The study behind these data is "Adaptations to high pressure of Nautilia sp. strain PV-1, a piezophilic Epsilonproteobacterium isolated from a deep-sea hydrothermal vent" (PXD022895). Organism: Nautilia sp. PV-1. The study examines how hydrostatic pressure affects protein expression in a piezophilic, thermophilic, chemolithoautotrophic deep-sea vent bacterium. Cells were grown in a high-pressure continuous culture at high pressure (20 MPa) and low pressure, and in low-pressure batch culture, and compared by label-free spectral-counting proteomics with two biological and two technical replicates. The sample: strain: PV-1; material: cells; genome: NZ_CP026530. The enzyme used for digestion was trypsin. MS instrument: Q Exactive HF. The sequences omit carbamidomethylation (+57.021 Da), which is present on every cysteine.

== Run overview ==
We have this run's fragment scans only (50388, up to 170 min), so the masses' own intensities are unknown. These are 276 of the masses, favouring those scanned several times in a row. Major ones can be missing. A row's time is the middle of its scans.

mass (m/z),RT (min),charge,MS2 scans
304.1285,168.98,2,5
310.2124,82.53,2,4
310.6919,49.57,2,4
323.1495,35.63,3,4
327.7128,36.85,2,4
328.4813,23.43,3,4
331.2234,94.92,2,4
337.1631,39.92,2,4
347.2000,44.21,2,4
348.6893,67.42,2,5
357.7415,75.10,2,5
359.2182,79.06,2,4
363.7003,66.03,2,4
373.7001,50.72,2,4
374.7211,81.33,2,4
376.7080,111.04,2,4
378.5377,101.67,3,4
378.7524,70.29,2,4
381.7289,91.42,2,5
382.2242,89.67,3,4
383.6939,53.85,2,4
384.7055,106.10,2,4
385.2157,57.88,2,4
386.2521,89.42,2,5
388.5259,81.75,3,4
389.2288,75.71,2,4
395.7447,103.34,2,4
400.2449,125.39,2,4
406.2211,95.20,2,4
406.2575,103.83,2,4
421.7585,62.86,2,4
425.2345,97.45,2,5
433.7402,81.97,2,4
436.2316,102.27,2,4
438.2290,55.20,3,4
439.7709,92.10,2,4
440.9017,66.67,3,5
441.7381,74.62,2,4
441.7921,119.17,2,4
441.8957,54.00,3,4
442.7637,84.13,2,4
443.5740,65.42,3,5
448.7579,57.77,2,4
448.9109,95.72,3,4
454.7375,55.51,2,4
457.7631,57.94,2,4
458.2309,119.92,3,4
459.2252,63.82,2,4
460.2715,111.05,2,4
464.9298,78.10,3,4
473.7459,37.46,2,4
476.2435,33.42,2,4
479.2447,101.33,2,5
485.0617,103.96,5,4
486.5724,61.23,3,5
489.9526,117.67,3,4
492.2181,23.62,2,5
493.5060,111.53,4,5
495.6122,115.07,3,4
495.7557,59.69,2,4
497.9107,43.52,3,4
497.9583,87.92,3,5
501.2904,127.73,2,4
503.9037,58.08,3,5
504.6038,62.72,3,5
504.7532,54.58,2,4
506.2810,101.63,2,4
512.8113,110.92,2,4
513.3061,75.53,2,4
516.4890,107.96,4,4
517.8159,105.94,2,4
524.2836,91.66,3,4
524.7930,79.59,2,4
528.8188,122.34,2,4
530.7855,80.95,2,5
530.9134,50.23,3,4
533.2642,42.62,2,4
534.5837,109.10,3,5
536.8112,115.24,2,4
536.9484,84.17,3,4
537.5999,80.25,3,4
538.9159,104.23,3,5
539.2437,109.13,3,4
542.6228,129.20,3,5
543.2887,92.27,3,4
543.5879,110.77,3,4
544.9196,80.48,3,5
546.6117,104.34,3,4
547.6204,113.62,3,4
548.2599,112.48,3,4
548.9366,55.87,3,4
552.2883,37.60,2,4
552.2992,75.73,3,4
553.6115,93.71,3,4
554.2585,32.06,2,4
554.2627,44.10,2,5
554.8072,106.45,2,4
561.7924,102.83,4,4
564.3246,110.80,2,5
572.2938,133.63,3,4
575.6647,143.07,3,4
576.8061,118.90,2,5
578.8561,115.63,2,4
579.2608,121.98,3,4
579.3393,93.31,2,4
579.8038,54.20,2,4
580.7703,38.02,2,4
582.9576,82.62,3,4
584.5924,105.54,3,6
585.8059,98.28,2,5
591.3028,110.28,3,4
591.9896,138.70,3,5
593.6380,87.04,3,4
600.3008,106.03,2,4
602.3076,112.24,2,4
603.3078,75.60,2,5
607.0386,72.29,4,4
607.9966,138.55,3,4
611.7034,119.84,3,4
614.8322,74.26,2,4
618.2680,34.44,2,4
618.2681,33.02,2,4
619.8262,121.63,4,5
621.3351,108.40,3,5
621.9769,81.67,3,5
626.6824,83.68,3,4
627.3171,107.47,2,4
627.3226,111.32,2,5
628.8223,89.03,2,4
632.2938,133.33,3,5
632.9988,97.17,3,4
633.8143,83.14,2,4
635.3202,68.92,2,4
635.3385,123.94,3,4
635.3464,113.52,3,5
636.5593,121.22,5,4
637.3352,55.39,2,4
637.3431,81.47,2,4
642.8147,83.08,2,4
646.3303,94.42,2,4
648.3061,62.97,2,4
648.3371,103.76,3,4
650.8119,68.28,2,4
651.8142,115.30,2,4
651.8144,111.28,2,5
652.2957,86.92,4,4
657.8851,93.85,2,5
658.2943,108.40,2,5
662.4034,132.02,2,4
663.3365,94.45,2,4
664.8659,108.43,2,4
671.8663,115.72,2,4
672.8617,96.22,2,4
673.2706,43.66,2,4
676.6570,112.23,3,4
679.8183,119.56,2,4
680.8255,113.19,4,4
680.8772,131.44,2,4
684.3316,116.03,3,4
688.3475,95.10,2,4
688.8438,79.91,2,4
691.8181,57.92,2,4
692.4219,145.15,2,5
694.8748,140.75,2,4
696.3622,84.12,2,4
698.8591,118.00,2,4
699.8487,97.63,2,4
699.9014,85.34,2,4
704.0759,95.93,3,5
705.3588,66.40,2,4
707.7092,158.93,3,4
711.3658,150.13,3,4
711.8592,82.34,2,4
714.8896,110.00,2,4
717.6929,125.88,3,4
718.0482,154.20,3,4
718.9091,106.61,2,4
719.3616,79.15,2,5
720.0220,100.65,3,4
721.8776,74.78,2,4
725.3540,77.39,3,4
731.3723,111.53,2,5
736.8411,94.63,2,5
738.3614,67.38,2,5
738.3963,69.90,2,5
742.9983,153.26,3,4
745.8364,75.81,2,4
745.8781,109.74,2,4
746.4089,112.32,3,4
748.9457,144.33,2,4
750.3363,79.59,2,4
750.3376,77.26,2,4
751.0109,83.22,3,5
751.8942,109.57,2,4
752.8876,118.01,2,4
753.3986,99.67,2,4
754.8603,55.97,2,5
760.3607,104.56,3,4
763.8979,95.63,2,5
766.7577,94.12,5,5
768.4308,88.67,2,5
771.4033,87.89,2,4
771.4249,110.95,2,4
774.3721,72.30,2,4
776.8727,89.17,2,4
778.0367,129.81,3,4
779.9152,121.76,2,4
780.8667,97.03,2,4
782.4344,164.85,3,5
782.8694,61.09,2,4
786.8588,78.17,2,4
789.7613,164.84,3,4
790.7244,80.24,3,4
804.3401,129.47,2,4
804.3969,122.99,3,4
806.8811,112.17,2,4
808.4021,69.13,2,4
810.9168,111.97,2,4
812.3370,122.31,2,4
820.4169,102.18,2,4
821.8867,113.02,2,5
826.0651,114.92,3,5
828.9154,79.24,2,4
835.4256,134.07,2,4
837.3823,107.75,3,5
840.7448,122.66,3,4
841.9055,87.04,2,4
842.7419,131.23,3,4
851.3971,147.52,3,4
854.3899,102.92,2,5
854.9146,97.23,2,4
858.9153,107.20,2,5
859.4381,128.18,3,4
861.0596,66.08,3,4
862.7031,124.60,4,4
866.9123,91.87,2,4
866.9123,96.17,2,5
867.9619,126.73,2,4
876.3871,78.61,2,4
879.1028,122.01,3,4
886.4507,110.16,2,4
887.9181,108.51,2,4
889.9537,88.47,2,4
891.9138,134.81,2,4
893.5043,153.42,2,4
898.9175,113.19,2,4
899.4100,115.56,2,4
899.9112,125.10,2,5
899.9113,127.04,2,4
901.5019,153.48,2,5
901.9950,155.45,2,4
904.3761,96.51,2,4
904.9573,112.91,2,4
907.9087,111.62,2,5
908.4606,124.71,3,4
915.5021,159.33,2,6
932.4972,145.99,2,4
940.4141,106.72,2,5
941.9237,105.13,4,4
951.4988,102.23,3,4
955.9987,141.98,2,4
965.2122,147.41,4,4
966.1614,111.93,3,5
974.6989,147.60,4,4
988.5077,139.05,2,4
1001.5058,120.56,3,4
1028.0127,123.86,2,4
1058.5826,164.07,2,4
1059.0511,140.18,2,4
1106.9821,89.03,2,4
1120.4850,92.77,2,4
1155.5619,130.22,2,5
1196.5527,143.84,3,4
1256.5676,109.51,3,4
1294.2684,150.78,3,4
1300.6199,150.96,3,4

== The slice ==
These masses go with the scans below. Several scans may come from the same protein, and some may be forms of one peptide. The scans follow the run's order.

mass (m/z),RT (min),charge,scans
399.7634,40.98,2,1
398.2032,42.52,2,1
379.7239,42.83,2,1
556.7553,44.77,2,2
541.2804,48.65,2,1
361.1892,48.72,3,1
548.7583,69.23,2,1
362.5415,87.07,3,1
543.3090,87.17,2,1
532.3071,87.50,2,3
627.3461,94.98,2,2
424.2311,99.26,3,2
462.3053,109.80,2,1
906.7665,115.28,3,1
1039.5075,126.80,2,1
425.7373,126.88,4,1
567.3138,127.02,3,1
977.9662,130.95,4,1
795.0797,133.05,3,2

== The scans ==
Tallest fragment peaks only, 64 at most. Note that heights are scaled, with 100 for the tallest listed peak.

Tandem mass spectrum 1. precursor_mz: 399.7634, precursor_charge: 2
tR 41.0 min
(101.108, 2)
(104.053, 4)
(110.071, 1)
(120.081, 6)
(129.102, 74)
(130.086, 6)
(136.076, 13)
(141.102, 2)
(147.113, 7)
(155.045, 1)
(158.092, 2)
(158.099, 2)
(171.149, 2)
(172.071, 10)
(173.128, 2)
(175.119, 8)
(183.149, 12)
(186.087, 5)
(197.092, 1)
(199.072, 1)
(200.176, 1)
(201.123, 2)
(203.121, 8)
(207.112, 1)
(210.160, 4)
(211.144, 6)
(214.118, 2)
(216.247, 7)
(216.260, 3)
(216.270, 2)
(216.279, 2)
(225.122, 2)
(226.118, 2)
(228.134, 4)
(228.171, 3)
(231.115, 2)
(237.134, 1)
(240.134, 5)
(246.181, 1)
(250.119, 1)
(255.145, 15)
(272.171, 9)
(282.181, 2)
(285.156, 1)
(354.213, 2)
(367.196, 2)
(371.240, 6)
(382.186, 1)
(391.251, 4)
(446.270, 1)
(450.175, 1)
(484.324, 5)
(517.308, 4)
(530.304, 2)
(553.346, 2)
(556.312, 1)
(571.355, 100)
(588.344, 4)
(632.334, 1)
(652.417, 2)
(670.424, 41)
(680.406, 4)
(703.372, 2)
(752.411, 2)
Best candidate: KVSIVPR
Confidence: 0.99
Other contenders: none in contention
From: ATP-dependent zinc metalloprotease FtsH (ftsH, B9L7G5, Nautilia profundicola)
Peak assignments: y1 = 175.119 | y2 = 272.171 | y3 = 371.240 | y4 = 484.324 | y5 = 571.355 | y6 = 670.424 | b2 = 228.171 | y1-NH3 = 158.092 | y2-NH3 = 255.145 | y3-NH3 = 354.213 | y5-H2O = 553.346 | y6-H2O = 652.417 | b2-H2O = 210.160 | b2-NH3 = 211.144 | a1 = 101.108 | a2 = 200.176 | prec-NH3++ = 391.251 | int(SI-CO) = 173.128 | int(SI) = 201.123

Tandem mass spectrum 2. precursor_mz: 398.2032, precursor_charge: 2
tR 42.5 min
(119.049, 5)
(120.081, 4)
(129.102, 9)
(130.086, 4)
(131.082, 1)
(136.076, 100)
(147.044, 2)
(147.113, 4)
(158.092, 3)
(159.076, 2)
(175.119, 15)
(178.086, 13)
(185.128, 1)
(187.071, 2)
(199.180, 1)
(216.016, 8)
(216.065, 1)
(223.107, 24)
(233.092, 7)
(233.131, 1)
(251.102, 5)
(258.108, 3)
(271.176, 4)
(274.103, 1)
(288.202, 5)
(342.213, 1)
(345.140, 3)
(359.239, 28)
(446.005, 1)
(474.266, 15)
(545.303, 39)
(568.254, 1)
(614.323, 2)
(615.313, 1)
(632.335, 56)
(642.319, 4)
Best candidate: YSADALR
Confidence: 0.99
Other contenders: none in contention
From: Valine--tRNA ligase (valS, B9L9C7, Nautilia profundicola)
Peak assignments: y1 = 175.119 | y2 = 288.202 | y3 = 359.239 | y4 = 474.266 | y5 = 545.303 | y6 = 632.335 | b2 = 251.102 | y1-NH3 = 158.092 | y2-NH3 = 271.176 | y3-NH3 = 342.213 | y6-H2O = 614.323 | y6-NH3 = 615.313 | b2-H2O = 233.092 | a2 = 223.107 | int(SA-CO) = 131.082 | int(SA) = 159.076 | int(AL) = 185.128 | int(AD) = 187.071 | int(ADA) = 258.108 | int(SAD) = 274.103 | int(SADA) = 345.140 | Y immonium = 136.076

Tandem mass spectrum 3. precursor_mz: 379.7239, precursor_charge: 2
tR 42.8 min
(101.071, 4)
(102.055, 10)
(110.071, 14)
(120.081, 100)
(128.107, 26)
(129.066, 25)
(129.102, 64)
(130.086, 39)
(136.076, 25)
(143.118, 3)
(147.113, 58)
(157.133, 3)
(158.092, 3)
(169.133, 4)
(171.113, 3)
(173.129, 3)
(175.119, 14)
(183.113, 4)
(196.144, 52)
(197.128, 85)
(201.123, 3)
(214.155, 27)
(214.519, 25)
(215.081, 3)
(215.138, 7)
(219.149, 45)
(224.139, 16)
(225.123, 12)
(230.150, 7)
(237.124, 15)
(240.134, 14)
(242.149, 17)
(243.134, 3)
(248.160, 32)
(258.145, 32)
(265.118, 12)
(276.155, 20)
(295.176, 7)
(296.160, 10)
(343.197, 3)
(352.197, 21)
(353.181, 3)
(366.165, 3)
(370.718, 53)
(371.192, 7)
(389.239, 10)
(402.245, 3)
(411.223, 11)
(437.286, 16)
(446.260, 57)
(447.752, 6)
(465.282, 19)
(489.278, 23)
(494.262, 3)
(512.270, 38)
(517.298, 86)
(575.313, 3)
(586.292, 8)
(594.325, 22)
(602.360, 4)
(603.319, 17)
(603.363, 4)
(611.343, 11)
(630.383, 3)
Best candidate: QIAGLEK
Confidence: 0.98
Other contenders: none in contention
From: ATP-dependent zinc metalloprotease FtsH (ftsH, B9L7G5, Nautilia profundicola)
Peak assignments: y1 = 147.113 | y2 = 276.155 | y3 = 389.239 | y4 = 446.260 | y5 = 517.298 | y6 = 630.383 | b2 = 242.149 | y1-H2O = 129.102 | y1-NH3 = 130.086 | y2-H2O = 258.145 | b2-H2O = 224.139 | b2-NH3 = 225.123 | b3-H2O = 295.176 | b3-NH3 = 296.160 | b4-H2O = 352.197 | b4-NH3 = 353.181 | b5-H2O = 465.282 | b6-H2O = 594.325 | a1 = 101.071 | a2 = 214.155 | prec-H2O++ = 370.718 | int(AG) = 129.066 | int(GL-CO) = 143.118 | int(GL) = 171.113 | int(LE-CO) = 215.138 | int(LE) = 243.134 | int(AGLE) = 371.192 | E immonium = 102.055

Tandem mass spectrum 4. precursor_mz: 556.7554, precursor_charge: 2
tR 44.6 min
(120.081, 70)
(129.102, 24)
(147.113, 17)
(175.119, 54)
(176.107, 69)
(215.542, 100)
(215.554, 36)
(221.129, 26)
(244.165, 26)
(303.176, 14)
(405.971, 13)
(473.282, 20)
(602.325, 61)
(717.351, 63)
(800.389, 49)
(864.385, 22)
Best candidate: FTM[Oxidation]DEGLQR
Confidence: 0.99
Other contenders: none in contention
From: Valine--tRNA ligase (valS, B9L9C7, Nautilia profundicola)
Peak assignments: y1 = 175.119 | y2 = 303.176 | y4 = 473.282 | y5 = 602.325 | y6 = 717.351 | y7 = 864.385 | y7-CH4SO = 800.389 | a2 = 221.129 | F immonium = 120.081

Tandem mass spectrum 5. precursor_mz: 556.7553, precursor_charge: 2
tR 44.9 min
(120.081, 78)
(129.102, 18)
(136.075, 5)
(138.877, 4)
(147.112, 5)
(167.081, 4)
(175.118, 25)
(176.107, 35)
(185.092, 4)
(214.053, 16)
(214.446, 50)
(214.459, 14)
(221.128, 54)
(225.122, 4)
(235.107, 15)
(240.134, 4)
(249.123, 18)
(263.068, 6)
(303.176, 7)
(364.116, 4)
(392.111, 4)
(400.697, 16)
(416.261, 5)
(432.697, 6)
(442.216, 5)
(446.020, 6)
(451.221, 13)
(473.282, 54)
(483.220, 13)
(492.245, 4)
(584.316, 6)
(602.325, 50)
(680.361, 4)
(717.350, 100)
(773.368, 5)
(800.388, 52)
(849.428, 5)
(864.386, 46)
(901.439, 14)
Same precursor as scan 4 and at about the same time. The peaks in common include scan 4's y1, y2, y4, y5, y6 and y7.
Best candidate: FTM[Oxidation]DEGLQR
Confidence: 0.99
Other contenders: none in contention
From: Valine--tRNA ligase (valS, B9L9C7, Nautilia profundicola)
Peak assignments: y1 = 175.118 | y2 = 303.176 | y3 = 416.261 | y4 = 473.282 | y5 = 602.325 | y6 = 717.350 | y7 = 864.386 | y7++ = 432.697 | y8++ = 483.220 | b2 = 249.123 | y5-H2O = 584.316 | y7-CH4SO = 800.388 | y7-CH4SO++ = 400.697 | y8-CH4SO = 901.439 | y8-CH4SO++ = 451.221 | a2 = 221.128 | int(M[Oxidation]D) = 263.068 | int(TM[Oxidation]D) = 364.116 | int(M[Oxidation]DE) = 392.111 | F immonium = 120.081

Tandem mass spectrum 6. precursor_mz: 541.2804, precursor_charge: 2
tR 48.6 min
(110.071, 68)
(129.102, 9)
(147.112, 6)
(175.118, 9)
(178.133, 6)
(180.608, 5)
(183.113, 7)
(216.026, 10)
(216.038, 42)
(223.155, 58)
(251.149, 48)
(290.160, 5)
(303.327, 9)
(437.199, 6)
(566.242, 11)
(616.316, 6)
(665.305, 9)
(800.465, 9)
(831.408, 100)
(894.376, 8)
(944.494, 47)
Best candidate: HLGASPAWSR
Confidence: 0.90
Other contenders: none in contention
From: Valine--tRNA ligase (valS, B9L9C7, Nautilia profundicola)
Peak assignments: y1 = 175.118 | y5 = 616.316 | y8 = 831.408 | y9 = 944.494 | b2 = 251.149 | b3-H2O = 290.160 | a2 = 223.155 | H immonium = 110.071

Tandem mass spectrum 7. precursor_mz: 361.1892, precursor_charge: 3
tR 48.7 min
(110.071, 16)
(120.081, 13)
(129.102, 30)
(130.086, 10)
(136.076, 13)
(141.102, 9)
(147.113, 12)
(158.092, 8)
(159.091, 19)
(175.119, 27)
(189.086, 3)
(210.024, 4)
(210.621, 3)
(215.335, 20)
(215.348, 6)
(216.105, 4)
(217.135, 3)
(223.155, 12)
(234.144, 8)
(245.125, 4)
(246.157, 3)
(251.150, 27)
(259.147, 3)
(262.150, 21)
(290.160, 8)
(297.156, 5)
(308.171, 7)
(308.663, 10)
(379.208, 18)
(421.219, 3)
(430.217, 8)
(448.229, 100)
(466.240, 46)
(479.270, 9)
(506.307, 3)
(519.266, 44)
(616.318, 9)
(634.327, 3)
The same neutral mass as scan 6, at another charge and at about the same time. The peaks in common include scan 6's b2, y1 and y5.
Best candidate: HLGASPAWSR
Confidence: 0.99
Other contenders: none in contention
From: Valine--tRNA ligase (valS, B9L9C7, Nautilia profundicola)
Peak assignments: y1 = 175.119 | y2 = 262.150 | y3 = 448.229 | y4 = 519.266 | y5 = 616.318 | y5++ = 308.663 | b2 = 251.150 | b3 = 308.171 | b4 = 379.208 | b5 = 466.240 | b7 = 634.327 | y1-NH3 = 158.092 | y2-NH3 = 245.125 | y3-H2O = 430.217 | y3-NH3++ = 216.105 | b3-H2O = 290.160 | a2 = 223.155 | H immonium = 110.071 | W immonium = 159.091

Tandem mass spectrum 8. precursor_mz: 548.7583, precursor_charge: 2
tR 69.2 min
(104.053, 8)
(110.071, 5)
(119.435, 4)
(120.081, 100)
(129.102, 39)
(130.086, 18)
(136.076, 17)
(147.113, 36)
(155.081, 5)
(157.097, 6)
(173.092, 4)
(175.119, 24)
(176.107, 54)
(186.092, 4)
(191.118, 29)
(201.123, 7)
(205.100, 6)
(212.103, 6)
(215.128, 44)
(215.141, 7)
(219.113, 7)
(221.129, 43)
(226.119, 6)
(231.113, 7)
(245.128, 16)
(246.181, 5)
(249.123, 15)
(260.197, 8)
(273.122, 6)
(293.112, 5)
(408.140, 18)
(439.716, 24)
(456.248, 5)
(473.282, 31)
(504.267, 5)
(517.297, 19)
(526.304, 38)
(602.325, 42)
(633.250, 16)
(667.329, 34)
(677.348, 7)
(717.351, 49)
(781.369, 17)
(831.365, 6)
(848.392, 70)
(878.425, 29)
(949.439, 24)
Relative to scan 5, the neutral mass is about 15.99 Da lighter. Shared peaks include scan 5's b2, y1, y4, y5 and y6. Moved by the same mass: that scan's y7 to 848.392.
Best candidate: FTMDEGLQR
Confidence: 0.99
Other contenders: none in contention
From: Valine--tRNA ligase (valS, B9L9C7, Nautilia profundicola)
Peak assignments: y1 = 175.119 | y4 = 473.282 | y5 = 602.325 | y6 = 717.351 | y7 = 848.392 | y8 = 949.439 | b2 = 249.123 | y7-NH3 = 831.365 | b2-H2O = 231.113 | a2 = 221.129 | M immonium = 104.053 | F immonium = 120.081
Further peaks fit a co-eluting peptide: AFPNYEEVK (2+, m/z 548.77): y1 = 147.113 | b2 = 219.113 | y2 = 246.181 | y4 = 504.267 | y5 = 667.329 | y6 = 781.369 | y7 = 878.425

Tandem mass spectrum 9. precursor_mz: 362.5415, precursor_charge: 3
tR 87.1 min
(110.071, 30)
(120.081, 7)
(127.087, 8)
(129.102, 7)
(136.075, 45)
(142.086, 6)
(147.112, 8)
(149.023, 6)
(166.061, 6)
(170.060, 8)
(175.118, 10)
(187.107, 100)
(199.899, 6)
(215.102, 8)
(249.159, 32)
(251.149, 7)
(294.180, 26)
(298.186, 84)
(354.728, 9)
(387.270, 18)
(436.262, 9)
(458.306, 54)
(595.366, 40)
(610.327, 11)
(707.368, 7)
Best candidate: DVYLHALVR
Confidence: 0.99
Other contenders: none in contention
From: Valine--tRNA ligase (valS, B9L9C7, Nautilia profundicola)
Peak assignments: y1 = 175.118 | y3 = 387.270 | y4 = 458.306 | y5 = 595.366 | y5++ = 298.186 | y6++ = 354.728 | y7++ = 436.262 | b2 = 215.102 | a2 = 187.107 | int(LH) = 251.149 | H immonium = 110.071 | Y immonium = 136.075

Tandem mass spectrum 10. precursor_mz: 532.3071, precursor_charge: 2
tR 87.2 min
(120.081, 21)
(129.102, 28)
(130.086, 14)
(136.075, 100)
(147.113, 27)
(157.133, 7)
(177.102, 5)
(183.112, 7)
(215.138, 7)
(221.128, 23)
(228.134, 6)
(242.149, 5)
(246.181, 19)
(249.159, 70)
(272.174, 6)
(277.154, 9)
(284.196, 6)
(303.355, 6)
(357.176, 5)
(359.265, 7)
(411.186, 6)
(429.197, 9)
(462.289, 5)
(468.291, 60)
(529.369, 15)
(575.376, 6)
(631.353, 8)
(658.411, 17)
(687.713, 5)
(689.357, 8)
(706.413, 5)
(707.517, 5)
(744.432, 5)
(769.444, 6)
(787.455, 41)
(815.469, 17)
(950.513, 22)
Best candidate: LYEEGLIVK
Confidence: 0.99
Other contenders: none in contention
From: Valine--tRNA ligase (valS, B9L9C7, Nautilia profundicola)
Peak assignments: y1 = 147.113 | y2 = 246.181 | y3 = 359.265 | y5 = 529.369 | y6 = 658.411 | y7 = 787.455 | y8 = 950.513 | b2 = 277.154 | y1-H2O = 129.102 | y1-NH3 = 130.086 | y7-H2O = 769.444 | a2 = 249.159 | int(GLI) = 284.196 | int(EEGL) = 429.197 | Y immonium = 136.075

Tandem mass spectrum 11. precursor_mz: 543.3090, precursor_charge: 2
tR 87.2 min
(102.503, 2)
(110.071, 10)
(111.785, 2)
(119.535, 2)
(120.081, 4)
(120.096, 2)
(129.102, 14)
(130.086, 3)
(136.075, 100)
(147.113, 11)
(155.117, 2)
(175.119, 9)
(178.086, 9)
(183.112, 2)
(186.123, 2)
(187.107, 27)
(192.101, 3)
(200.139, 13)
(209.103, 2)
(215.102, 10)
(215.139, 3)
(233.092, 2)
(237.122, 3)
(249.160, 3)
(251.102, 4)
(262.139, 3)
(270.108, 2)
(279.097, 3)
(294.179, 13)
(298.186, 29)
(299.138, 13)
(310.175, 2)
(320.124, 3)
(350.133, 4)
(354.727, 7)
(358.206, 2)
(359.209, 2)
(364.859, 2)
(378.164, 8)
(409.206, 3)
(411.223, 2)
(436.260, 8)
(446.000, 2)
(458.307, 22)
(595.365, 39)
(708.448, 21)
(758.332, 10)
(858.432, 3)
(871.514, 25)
Same neutral mass as scan 9, in a different charge state and at about the same time. Recurring here: that scan's b2, y1, y4, y5, y5++, y6++ and y7++.
Best candidate: DVYLHALVR
Confidence: 0.99
Other contenders: none in contention
From: Valine--tRNA ligase (valS, B9L9C7, Nautilia profundicola)
Peak assignments: y1 = 175.119 | y4 = 458.307 | y5 = 595.365 | y5++ = 298.186 | y6 = 708.448 | y6++ = 354.727 | y7 = 871.514 | y7++ = 436.260 | b2 = 215.102 | b3 = 378.164 | a2 = 187.107 | int(HA) = 209.103 | H immonium = 110.071 | Y immonium = 136.075

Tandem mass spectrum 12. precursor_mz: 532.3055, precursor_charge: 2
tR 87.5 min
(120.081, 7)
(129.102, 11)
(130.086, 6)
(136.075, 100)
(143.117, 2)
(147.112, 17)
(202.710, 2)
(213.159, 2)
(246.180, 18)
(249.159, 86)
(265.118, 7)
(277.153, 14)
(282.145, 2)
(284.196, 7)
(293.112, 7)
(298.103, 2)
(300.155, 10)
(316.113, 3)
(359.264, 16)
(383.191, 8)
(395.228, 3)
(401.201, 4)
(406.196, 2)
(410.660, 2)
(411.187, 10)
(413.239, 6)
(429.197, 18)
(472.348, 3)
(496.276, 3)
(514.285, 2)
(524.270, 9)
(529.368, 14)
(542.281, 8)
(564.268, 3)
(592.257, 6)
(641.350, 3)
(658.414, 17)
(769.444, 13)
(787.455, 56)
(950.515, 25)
Same precursor as scan 10 and at about the same time. Shared peaks include that scan's b2, y1, y2, y3, y5, y6, y7 and y8.
Best candidate: LYEEGLIVK
Confidence: 0.99
Other contenders: none in contention
From: Valine--tRNA ligase (valS, B9L9C7, Nautilia profundicola)
Peak assignments: y1 = 147.112 | y2 = 246.180 | y3 = 359.264 | y4 = 472.348 | y5 = 529.368 | y6 = 658.414 | y7 = 787.455 | y8 = 950.515 | b2 = 277.153 | b3 = 406.196 | b5 = 592.257 | y1-H2O = 129.102 | y1-NH3 = 130.086 | y7-H2O = 769.444 | a2 = 249.159 | a5 = 564.268 | int(IV) = 213.159 | int(YE-CO) = 265.118 | int(EGL-H2O) = 282.145 | int(GLI) = 284.196 | int(YE) = 293.112 | int(EEG-H2O) = 298.103 | int(EGL) = 300.155 | int(EEG) = 316.113 | int(EGLI) = 413.239 | int(EEGL) = 429.197 | Y immonium = 136.075

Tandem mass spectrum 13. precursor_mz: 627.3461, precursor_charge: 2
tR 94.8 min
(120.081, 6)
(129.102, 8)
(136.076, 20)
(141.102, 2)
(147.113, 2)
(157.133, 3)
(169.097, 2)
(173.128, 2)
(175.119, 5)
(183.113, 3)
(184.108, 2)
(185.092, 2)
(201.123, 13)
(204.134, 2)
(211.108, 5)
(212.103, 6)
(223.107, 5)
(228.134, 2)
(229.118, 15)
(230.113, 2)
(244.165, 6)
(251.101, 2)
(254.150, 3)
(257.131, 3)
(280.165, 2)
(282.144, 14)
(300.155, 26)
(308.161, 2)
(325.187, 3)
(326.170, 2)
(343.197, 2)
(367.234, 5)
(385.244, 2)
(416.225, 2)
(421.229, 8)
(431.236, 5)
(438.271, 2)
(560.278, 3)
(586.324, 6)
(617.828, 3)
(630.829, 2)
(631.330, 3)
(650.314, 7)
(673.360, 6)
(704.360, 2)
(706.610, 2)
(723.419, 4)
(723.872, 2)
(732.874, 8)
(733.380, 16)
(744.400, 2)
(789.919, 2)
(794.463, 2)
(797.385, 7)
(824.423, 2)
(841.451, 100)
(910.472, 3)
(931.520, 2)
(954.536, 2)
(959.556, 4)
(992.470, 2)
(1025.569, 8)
Best candidate: EVAIPAIEAANR
Confidence: 0.99
Other contenders: none in contention
From: Valine--tRNA ligase (valS, B9L9C7, Nautilia profundicola)
Peak assignments: y1 = 175.119 | y4 = 431.236 | y5 = 560.278 | y6 = 673.360 | y7 = 744.400 | y8 = 841.451 | y8++ = 421.229 | y9 = 954.536 | y10 = 1025.569 | b2 = 229.118 | b3 = 300.155 | y8-NH3 = 824.423 | b2-H2O = 211.108 | b3-H2O = 282.144 | a2 = 201.123 | int(PA-CO) = 141.102 | int(PA) = 169.097

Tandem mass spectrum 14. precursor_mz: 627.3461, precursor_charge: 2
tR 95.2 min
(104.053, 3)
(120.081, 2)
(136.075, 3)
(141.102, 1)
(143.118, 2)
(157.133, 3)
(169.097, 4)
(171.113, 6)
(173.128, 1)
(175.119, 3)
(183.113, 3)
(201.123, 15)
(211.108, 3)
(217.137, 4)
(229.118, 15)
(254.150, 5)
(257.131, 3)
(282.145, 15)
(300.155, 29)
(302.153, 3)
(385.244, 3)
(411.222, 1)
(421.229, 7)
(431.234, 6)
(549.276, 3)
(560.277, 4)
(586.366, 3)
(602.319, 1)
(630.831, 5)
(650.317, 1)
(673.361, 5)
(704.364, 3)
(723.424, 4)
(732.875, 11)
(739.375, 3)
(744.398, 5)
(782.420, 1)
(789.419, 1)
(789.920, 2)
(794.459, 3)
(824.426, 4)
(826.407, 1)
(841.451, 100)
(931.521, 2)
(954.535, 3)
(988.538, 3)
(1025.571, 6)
The same precursor as scan 13 and at about the same time. Recurring here: scan 13's y4, y5, y6, y7, y8, y8++, y9 and y10.
Best candidate: EVAIPAIEAANR
Confidence: 0.99
Other contenders: none in contention
From: Valine--tRNA ligase (valS, B9L9C7, Nautilia profundicola)
Peak assignments: y1 = 175.119 | y4 = 431.234 | y5 = 560.277 | y6 = 673.361 | y7 = 744.398 | y8 = 841.451 | y8++ = 421.229 | y9 = 954.535 | y10 = 1025.571 | b2 = 229.118 | b3 = 300.155 | y8-NH3 = 824.426 | b2-H2O = 211.108 | b3-H2O = 282.145 | a2 = 201.123 | int(PA-CO) = 141.102 | int(VA-CO) = 143.118 | int(PA) = 169.097 | int(VA) = 171.113 | int(PAIE) = 411.222

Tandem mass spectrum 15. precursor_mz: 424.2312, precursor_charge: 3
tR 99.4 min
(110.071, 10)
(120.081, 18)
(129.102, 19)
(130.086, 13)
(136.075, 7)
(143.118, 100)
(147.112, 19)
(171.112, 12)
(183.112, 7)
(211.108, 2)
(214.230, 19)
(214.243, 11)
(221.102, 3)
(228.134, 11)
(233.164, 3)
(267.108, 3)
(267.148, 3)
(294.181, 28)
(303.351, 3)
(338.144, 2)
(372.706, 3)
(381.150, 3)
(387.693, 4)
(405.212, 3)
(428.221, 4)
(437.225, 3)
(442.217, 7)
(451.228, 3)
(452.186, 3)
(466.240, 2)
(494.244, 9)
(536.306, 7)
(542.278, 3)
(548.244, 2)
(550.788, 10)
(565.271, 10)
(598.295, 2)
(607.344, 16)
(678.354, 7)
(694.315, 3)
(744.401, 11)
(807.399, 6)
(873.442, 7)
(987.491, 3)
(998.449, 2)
Best candidate: GILNEHALEFK
Confidence: 0.99
Other contenders: none in contention
From: Valine--tRNA ligase (valS, B9L9C7, Nautilia profundicola)
Peak assignments: y1 = 147.112 | y2 = 294.181 | y4 = 536.306 | y5 = 607.344 | y6 = 744.401 | y6++ = 372.706 | y7 = 873.442 | y7++ = 437.225 | y8 = 987.491 | y8++ = 494.244 | y9++ = 550.788 | b2 = 171.112 | y1-H2O = 129.102 | y1-NH3 = 130.086 | y3-H2O = 405.212 | y7-H2O++ = 428.221 | y9-NH3++ = 542.278 | a2 = 143.118 | int(LN) = 228.134 | int(EH) = 267.108 | int(EHA) = 338.144 | int(NEH) = 381.150 | int(EHAL) = 451.228 | int(NEHA) = 452.186 | H immonium = 110.071 | F immonium = 120.081

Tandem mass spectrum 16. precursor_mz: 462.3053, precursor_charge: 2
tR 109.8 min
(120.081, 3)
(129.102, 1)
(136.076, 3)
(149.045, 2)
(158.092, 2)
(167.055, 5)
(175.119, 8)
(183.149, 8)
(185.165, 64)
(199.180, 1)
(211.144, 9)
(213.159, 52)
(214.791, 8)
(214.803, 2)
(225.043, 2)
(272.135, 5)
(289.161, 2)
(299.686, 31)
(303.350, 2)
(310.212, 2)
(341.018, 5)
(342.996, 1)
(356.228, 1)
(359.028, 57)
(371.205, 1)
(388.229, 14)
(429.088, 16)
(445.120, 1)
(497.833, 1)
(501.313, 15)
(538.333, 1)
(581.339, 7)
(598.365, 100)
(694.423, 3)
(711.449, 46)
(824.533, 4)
Best candidate: VILPLVNR
Confidence: 0.99
Other contenders: none in contention
From: Valine--tRNA ligase (valS, B9L9C7, Nautilia profundicola)
Peak assignments: y1 = 175.119 | y2 = 289.161 | y3 = 388.229 | y4 = 501.313 | y5 = 598.365 | y5++ = 299.686 | y6 = 711.449 | y6++ = 356.228 | y7 = 824.533 | b2 = 213.159 | y1-NH3 = 158.092 | y2-NH3 = 272.135 | y3-NH3 = 371.205 | y5-NH3 = 581.339 | y6-NH3 = 694.423 | a2 = 185.165 | int(LP-CO) = 183.149 | int(LP) = 211.144 | int(PLV) = 310.212

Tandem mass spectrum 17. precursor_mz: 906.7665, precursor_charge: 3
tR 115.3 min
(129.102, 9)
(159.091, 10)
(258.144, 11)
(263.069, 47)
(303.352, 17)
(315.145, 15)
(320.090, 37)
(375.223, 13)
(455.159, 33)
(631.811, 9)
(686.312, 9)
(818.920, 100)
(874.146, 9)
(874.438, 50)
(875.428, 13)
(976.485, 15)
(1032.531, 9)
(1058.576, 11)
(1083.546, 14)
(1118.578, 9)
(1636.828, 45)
Best candidate: M[Oxidation]DGYATLWQPGTDHAGIATQNVVEK
Confidence: 0.90
Other contenders: none in contention
From: Valine--tRNA ligase (valS, B9L9C7, Nautilia profundicola)
Peak assignments: y3 = 375.223 | y10 = 1058.576 | y16 = 1636.828 | y16++ = 818.920 | y19++ = 1032.531 | y21++ = 1118.578 | b2 = 263.069 | b3 = 320.090 | y1-H2O = 129.102 | y2-H2O = 258.144 | y17-NH3++ = 874.438 | int(WQ) = 315.145 | W immonium = 159.091

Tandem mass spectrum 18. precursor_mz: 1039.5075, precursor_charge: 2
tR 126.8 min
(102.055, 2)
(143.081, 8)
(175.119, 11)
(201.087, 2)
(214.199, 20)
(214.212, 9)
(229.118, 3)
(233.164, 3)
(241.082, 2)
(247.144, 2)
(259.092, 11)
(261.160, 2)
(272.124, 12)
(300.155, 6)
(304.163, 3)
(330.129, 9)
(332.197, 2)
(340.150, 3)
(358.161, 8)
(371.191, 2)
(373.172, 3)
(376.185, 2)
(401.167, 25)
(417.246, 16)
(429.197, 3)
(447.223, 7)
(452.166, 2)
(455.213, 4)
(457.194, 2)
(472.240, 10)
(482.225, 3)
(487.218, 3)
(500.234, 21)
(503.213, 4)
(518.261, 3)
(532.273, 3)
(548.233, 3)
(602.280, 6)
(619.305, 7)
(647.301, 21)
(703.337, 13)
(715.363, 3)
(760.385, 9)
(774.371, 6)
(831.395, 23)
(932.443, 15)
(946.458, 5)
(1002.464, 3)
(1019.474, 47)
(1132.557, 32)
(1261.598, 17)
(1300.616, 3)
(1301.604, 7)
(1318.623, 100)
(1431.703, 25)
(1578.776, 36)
Best candidate: AAEEVFIGEISTGAGNDLER
Confidence: 0.99
Other contenders: none in contention
From: ATP-dependent zinc metalloprotease FtsH (ftsH, B9L7G5, Nautilia profundicola)
Peak assignments: y1 = 175.119 | y2 = 304.163 | y3 = 417.246 | y4 = 532.273 | y6 = 703.337 | y7 = 774.371 | y8 = 831.395 | y9 = 932.443 | y10 = 1019.474 | y11 = 1132.557 | y12 = 1261.598 | y13 = 1318.623 | y14 = 1431.703 | y15 = 1578.776 | b2 = 143.081 | b3 = 272.124 | b4 = 401.167 | b5 = 500.234 | b6 = 647.301 | b7 = 760.385 | b9 = 946.458 | y13-H2O = 1300.616 | y13-NH3 = 1301.604 | b5-H2O = 482.225 | a4 = 373.172 | a5 = 472.240 | a6 = 619.305 | int(AE) = 201.087 | int(EV) = 229.118 | int(FI-CO) = 233.164 | int(EE-H2O) = 241.082 | int(VF) = 247.144 | int(EE) = 259.092 | int(FI) = 261.160 | int(IGE) = 300.155 | int(AEE) = 330.129 | int(EEV-H2O) = 340.150 | int(EEV) = 358.161 | int(EVF) = 376.185 | int(AEEV) = 429.197 | int(FIGE) = 447.223 | E immonium = 102.055

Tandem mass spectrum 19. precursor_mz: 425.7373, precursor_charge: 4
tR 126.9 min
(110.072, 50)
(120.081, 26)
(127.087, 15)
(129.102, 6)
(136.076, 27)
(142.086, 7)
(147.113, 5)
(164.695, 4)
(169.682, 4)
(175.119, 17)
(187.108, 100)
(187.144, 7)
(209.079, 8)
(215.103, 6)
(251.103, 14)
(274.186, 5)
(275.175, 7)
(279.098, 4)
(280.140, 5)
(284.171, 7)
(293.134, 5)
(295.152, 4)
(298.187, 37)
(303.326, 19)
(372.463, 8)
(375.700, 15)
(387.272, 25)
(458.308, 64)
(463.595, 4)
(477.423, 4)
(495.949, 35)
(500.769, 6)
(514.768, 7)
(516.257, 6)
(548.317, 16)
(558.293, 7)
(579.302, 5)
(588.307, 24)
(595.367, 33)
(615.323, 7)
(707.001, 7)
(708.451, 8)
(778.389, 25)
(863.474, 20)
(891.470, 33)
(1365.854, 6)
Compared with scan 11, this peptide measures about 614.32 Da heavier. Shared peaks include that scan's b2, y1, y4, y5, y5++ and y6.
Best candidate: DVPFRDVYLHALVR
Confidence: 0.99
Other contenders: none in contention
From: Valine--tRNA ligase (valS, B9L9C7, Nautilia profundicola)
Peak assignments: y1 = 175.119 | y2 = 274.186 | y3 = 387.272 | y4 = 458.308 | y5 = 595.367 | y5++ = 298.187 | y6 = 708.451 | y11+++ = 463.595 | y12+++ = 495.949 | b2 = 215.103 | b5 = 615.323 | a2 = 187.108 | int(PFRD) = 516.257 | int(PFRDVY) = 778.389 | H immonium = 110.072 | F immonium = 120.081 | Y immonium = 136.076

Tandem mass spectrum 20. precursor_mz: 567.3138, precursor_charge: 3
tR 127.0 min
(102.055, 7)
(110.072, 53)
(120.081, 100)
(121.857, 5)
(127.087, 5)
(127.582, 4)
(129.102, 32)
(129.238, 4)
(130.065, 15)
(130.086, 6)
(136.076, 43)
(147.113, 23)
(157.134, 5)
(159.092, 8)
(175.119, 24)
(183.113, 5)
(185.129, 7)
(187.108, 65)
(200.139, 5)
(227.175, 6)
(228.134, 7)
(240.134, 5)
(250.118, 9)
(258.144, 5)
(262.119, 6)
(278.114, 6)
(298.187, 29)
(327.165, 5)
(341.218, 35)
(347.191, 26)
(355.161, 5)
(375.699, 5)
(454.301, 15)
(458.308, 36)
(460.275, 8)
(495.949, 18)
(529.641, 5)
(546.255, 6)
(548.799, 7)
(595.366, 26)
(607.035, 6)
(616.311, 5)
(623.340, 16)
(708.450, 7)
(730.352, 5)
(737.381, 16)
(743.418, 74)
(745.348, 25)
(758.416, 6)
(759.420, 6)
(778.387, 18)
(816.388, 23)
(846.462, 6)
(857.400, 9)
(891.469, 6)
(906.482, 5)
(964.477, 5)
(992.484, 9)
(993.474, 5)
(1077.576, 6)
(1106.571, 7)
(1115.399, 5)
Same neutral mass as scan 19, in a different charge state and at about the same time. The peaks in common include scan 19's y1, y4, y5, y5++, y6 and y12+++.
Best candidate: DVPFRDVYLHALVR
Confidence: 0.90
Other contenders: none in contention
From: Valine--tRNA ligase (valS, B9L9C7, Nautilia profundicola)
Peak assignments: y1 = 175.119 | y4 = 458.308 | y5 = 595.366 | y5++ = 298.187 | y6 = 708.450 | y12++ = 743.418 | y12+++ = 495.949 | b6 = 730.352 | b8 = 992.484 | a2 = 187.108 | int(AL-CO) = 157.134 | int(AL) = 185.129 | int(PFRDVY) = 778.387 | H immonium = 110.072 | F immonium = 120.081 | Y immonium = 136.076

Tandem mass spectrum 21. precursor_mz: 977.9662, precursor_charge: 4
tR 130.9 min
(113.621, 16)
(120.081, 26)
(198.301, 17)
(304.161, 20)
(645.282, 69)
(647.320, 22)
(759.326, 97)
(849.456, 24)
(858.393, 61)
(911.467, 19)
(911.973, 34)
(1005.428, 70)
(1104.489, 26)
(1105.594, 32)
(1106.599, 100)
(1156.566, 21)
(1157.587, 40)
Best candidate: YPIKDSDEFVVVATTRPETYFGDTAVM[Oxidation]VNPEDER via the M+2 peak
Confidence: 0.90
Other contenders: none in contention
From: Valine--tRNA ligase (valS, B9L9C7, Nautilia profundicola)
Peak assignments: y2 = 304.161 | y5 = 645.282 | y6 = 759.326 | y7 = 858.393 | y8 = 1005.428 | y9 = 1104.489 | b11++ = 647.320 | b16++ = 911.467 | b20++ = 1156.566 | F immonium = 120.081 | b16++ isotope = 911.973

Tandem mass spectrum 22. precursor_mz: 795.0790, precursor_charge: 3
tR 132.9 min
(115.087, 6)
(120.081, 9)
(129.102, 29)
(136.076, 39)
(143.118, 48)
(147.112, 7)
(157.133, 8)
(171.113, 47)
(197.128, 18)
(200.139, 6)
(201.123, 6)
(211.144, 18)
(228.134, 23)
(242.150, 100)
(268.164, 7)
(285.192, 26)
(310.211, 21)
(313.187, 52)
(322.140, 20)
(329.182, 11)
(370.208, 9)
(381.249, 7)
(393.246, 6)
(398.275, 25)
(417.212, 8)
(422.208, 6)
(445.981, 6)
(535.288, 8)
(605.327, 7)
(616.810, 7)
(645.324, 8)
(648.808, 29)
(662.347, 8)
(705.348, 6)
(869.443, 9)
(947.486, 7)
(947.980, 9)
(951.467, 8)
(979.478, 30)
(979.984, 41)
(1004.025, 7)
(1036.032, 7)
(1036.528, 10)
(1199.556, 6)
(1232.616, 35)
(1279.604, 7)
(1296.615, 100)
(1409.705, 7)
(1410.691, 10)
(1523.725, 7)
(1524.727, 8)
Best candidate: GLAALGYTLNLPEEDKYLM[Oxidation]QK
Confidence: 0.99
Other contenders: none in contention
From: ATP-dependent zinc metalloprotease FtsH (ftsH, B9L7G5, Nautilia profundicola)
Peak assignments: y1 = 147.112 | y3 = 422.208 | y4 = 535.288 | y9 = 1199.556 | y10 = 1296.615 | y10++ = 648.808 | y11 = 1409.705 | y11++ = 705.348 | y12 = 1523.725 | y14++ = 869.443 | y16++ = 979.478 | y17++ = 1036.032 | b2 = 171.113 | b3 = 242.150 | b4 = 313.187 | y1-H2O = 129.102 | y10-CH4SO = 1232.616 | y10-NH3 = 1279.604 | y10-CH4SO++ = 616.810 | y16-CH4SO++ = 947.486 | y17-CH4SO++ = 1004.025 | a2 = 143.118 | a4 = 285.192 | int(LN-CO) = 200.139 | int(LP) = 211.144 | int(LN) = 228.134 | int(GYT) = 322.140 | int(TLN) = 329.182 | Y immonium = 136.076 | y16-CH4SO++ isotope = 947.980 | y16++ isotope = 979.984 | y17++ isotope = 1036.528 | y12 isotope = 1524.727

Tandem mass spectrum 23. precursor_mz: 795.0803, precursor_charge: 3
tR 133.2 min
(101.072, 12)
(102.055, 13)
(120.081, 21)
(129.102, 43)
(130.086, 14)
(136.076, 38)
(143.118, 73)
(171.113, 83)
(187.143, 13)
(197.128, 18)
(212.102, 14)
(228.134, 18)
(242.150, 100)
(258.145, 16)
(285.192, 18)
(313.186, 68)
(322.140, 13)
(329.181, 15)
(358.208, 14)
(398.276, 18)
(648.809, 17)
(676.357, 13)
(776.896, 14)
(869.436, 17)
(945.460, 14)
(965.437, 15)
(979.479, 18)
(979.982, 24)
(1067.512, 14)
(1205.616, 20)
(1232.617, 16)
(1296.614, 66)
Same precursor as scan 22 and at about the same time. Shared peaks include scan 22's b2, b3, b4, y10, y10++, y14++ and y16++.
Best candidate: GLAALGYTLNLPEEDKYLM[Oxidation]QK
Confidence: 0.90
Other contenders: none in contention
From: ATP-dependent zinc metalloprotease FtsH (ftsH, B9L7G5, Nautilia profundicola)
Peak assignments: y10 = 1296.614 | y10++ = 648.809 | y14++ = 869.436 | y16++ = 979.479 | b2 = 171.113 | b3 = 242.150 | b4 = 313.186 | y1-H2O = 129.102 | y1-NH3 = 130.086 | y2-NH3 = 258.145 | y3-CH4SO = 358.208 | y10-CH4SO = 1232.617 | a2 = 143.118 | a4 = 285.192 | int(LN) = 228.134 | int(GYT) = 322.140 | int(TLN) = 329.181 | Q immonium = 101.072 | E immonium = 102.055 | Y immonium = 136.076 | y16++ isotope = 979.982

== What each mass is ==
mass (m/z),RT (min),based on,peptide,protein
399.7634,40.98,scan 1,KVSIVPR,ftsH
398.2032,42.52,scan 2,YSADALR,valS
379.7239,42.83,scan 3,QIAGLEK,ftsH
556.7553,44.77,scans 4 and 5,FTM[Oxidation]DEGLQR,valS
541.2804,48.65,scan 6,HLGASPAWSR,valS
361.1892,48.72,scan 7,HLGASPAWSR,valS
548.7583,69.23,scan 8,FTMDEGLQR,valS
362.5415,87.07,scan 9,DVYLHALVR,valS
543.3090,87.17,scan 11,DVYLHALVR,valS
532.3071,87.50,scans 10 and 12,LYEEGLIVK,valS
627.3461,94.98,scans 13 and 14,EVAIPAIEAANR,valS
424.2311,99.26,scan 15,GILNEHALEFK,valS
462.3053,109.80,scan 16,VILPLVNR,valS
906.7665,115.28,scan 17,M[Oxidation]DGYATLWQPGTDHAGIATQNVVEK,valS
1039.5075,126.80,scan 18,AAEEVFIGEISTGAGNDLER,ftsH
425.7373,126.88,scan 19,DVPFRDVYLHALVR,valS
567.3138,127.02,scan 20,DVPFRDVYLHALVR,valS
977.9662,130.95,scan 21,YPIKDSDEFVVVATTRPETYFGDTAVM[Oxidation]VNPEDER via the M+2 peak,valS
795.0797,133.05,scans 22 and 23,GLAALGYTLNLPEEDKYLM[Oxidation]QK,ftsH

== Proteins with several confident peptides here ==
- Scans 1, 3, 18, 22 and 23: 4 peptides of ATP-dependent zinc metalloprotease FtsH (ftsH, B9L7G5, Nautilia profundicola). These scans cover residues 415-421, 456-483 and 498-517 of its 640 residues.
- Scans 2, 4, 5, 6, 7, 8, 9, 10, 11, 12, 13, 14, 15, 16, 17, 19, 20 and 21: 11 peptides of Valine--tRNA ligase (valS, B9L9C7, Nautilia profundicola). These scans cover residues 66-90, 128-137, 140-148, 157-165, 198-231, 240-247, 295-305, 359-370, 507-520 and 544-550 of its 858 residues.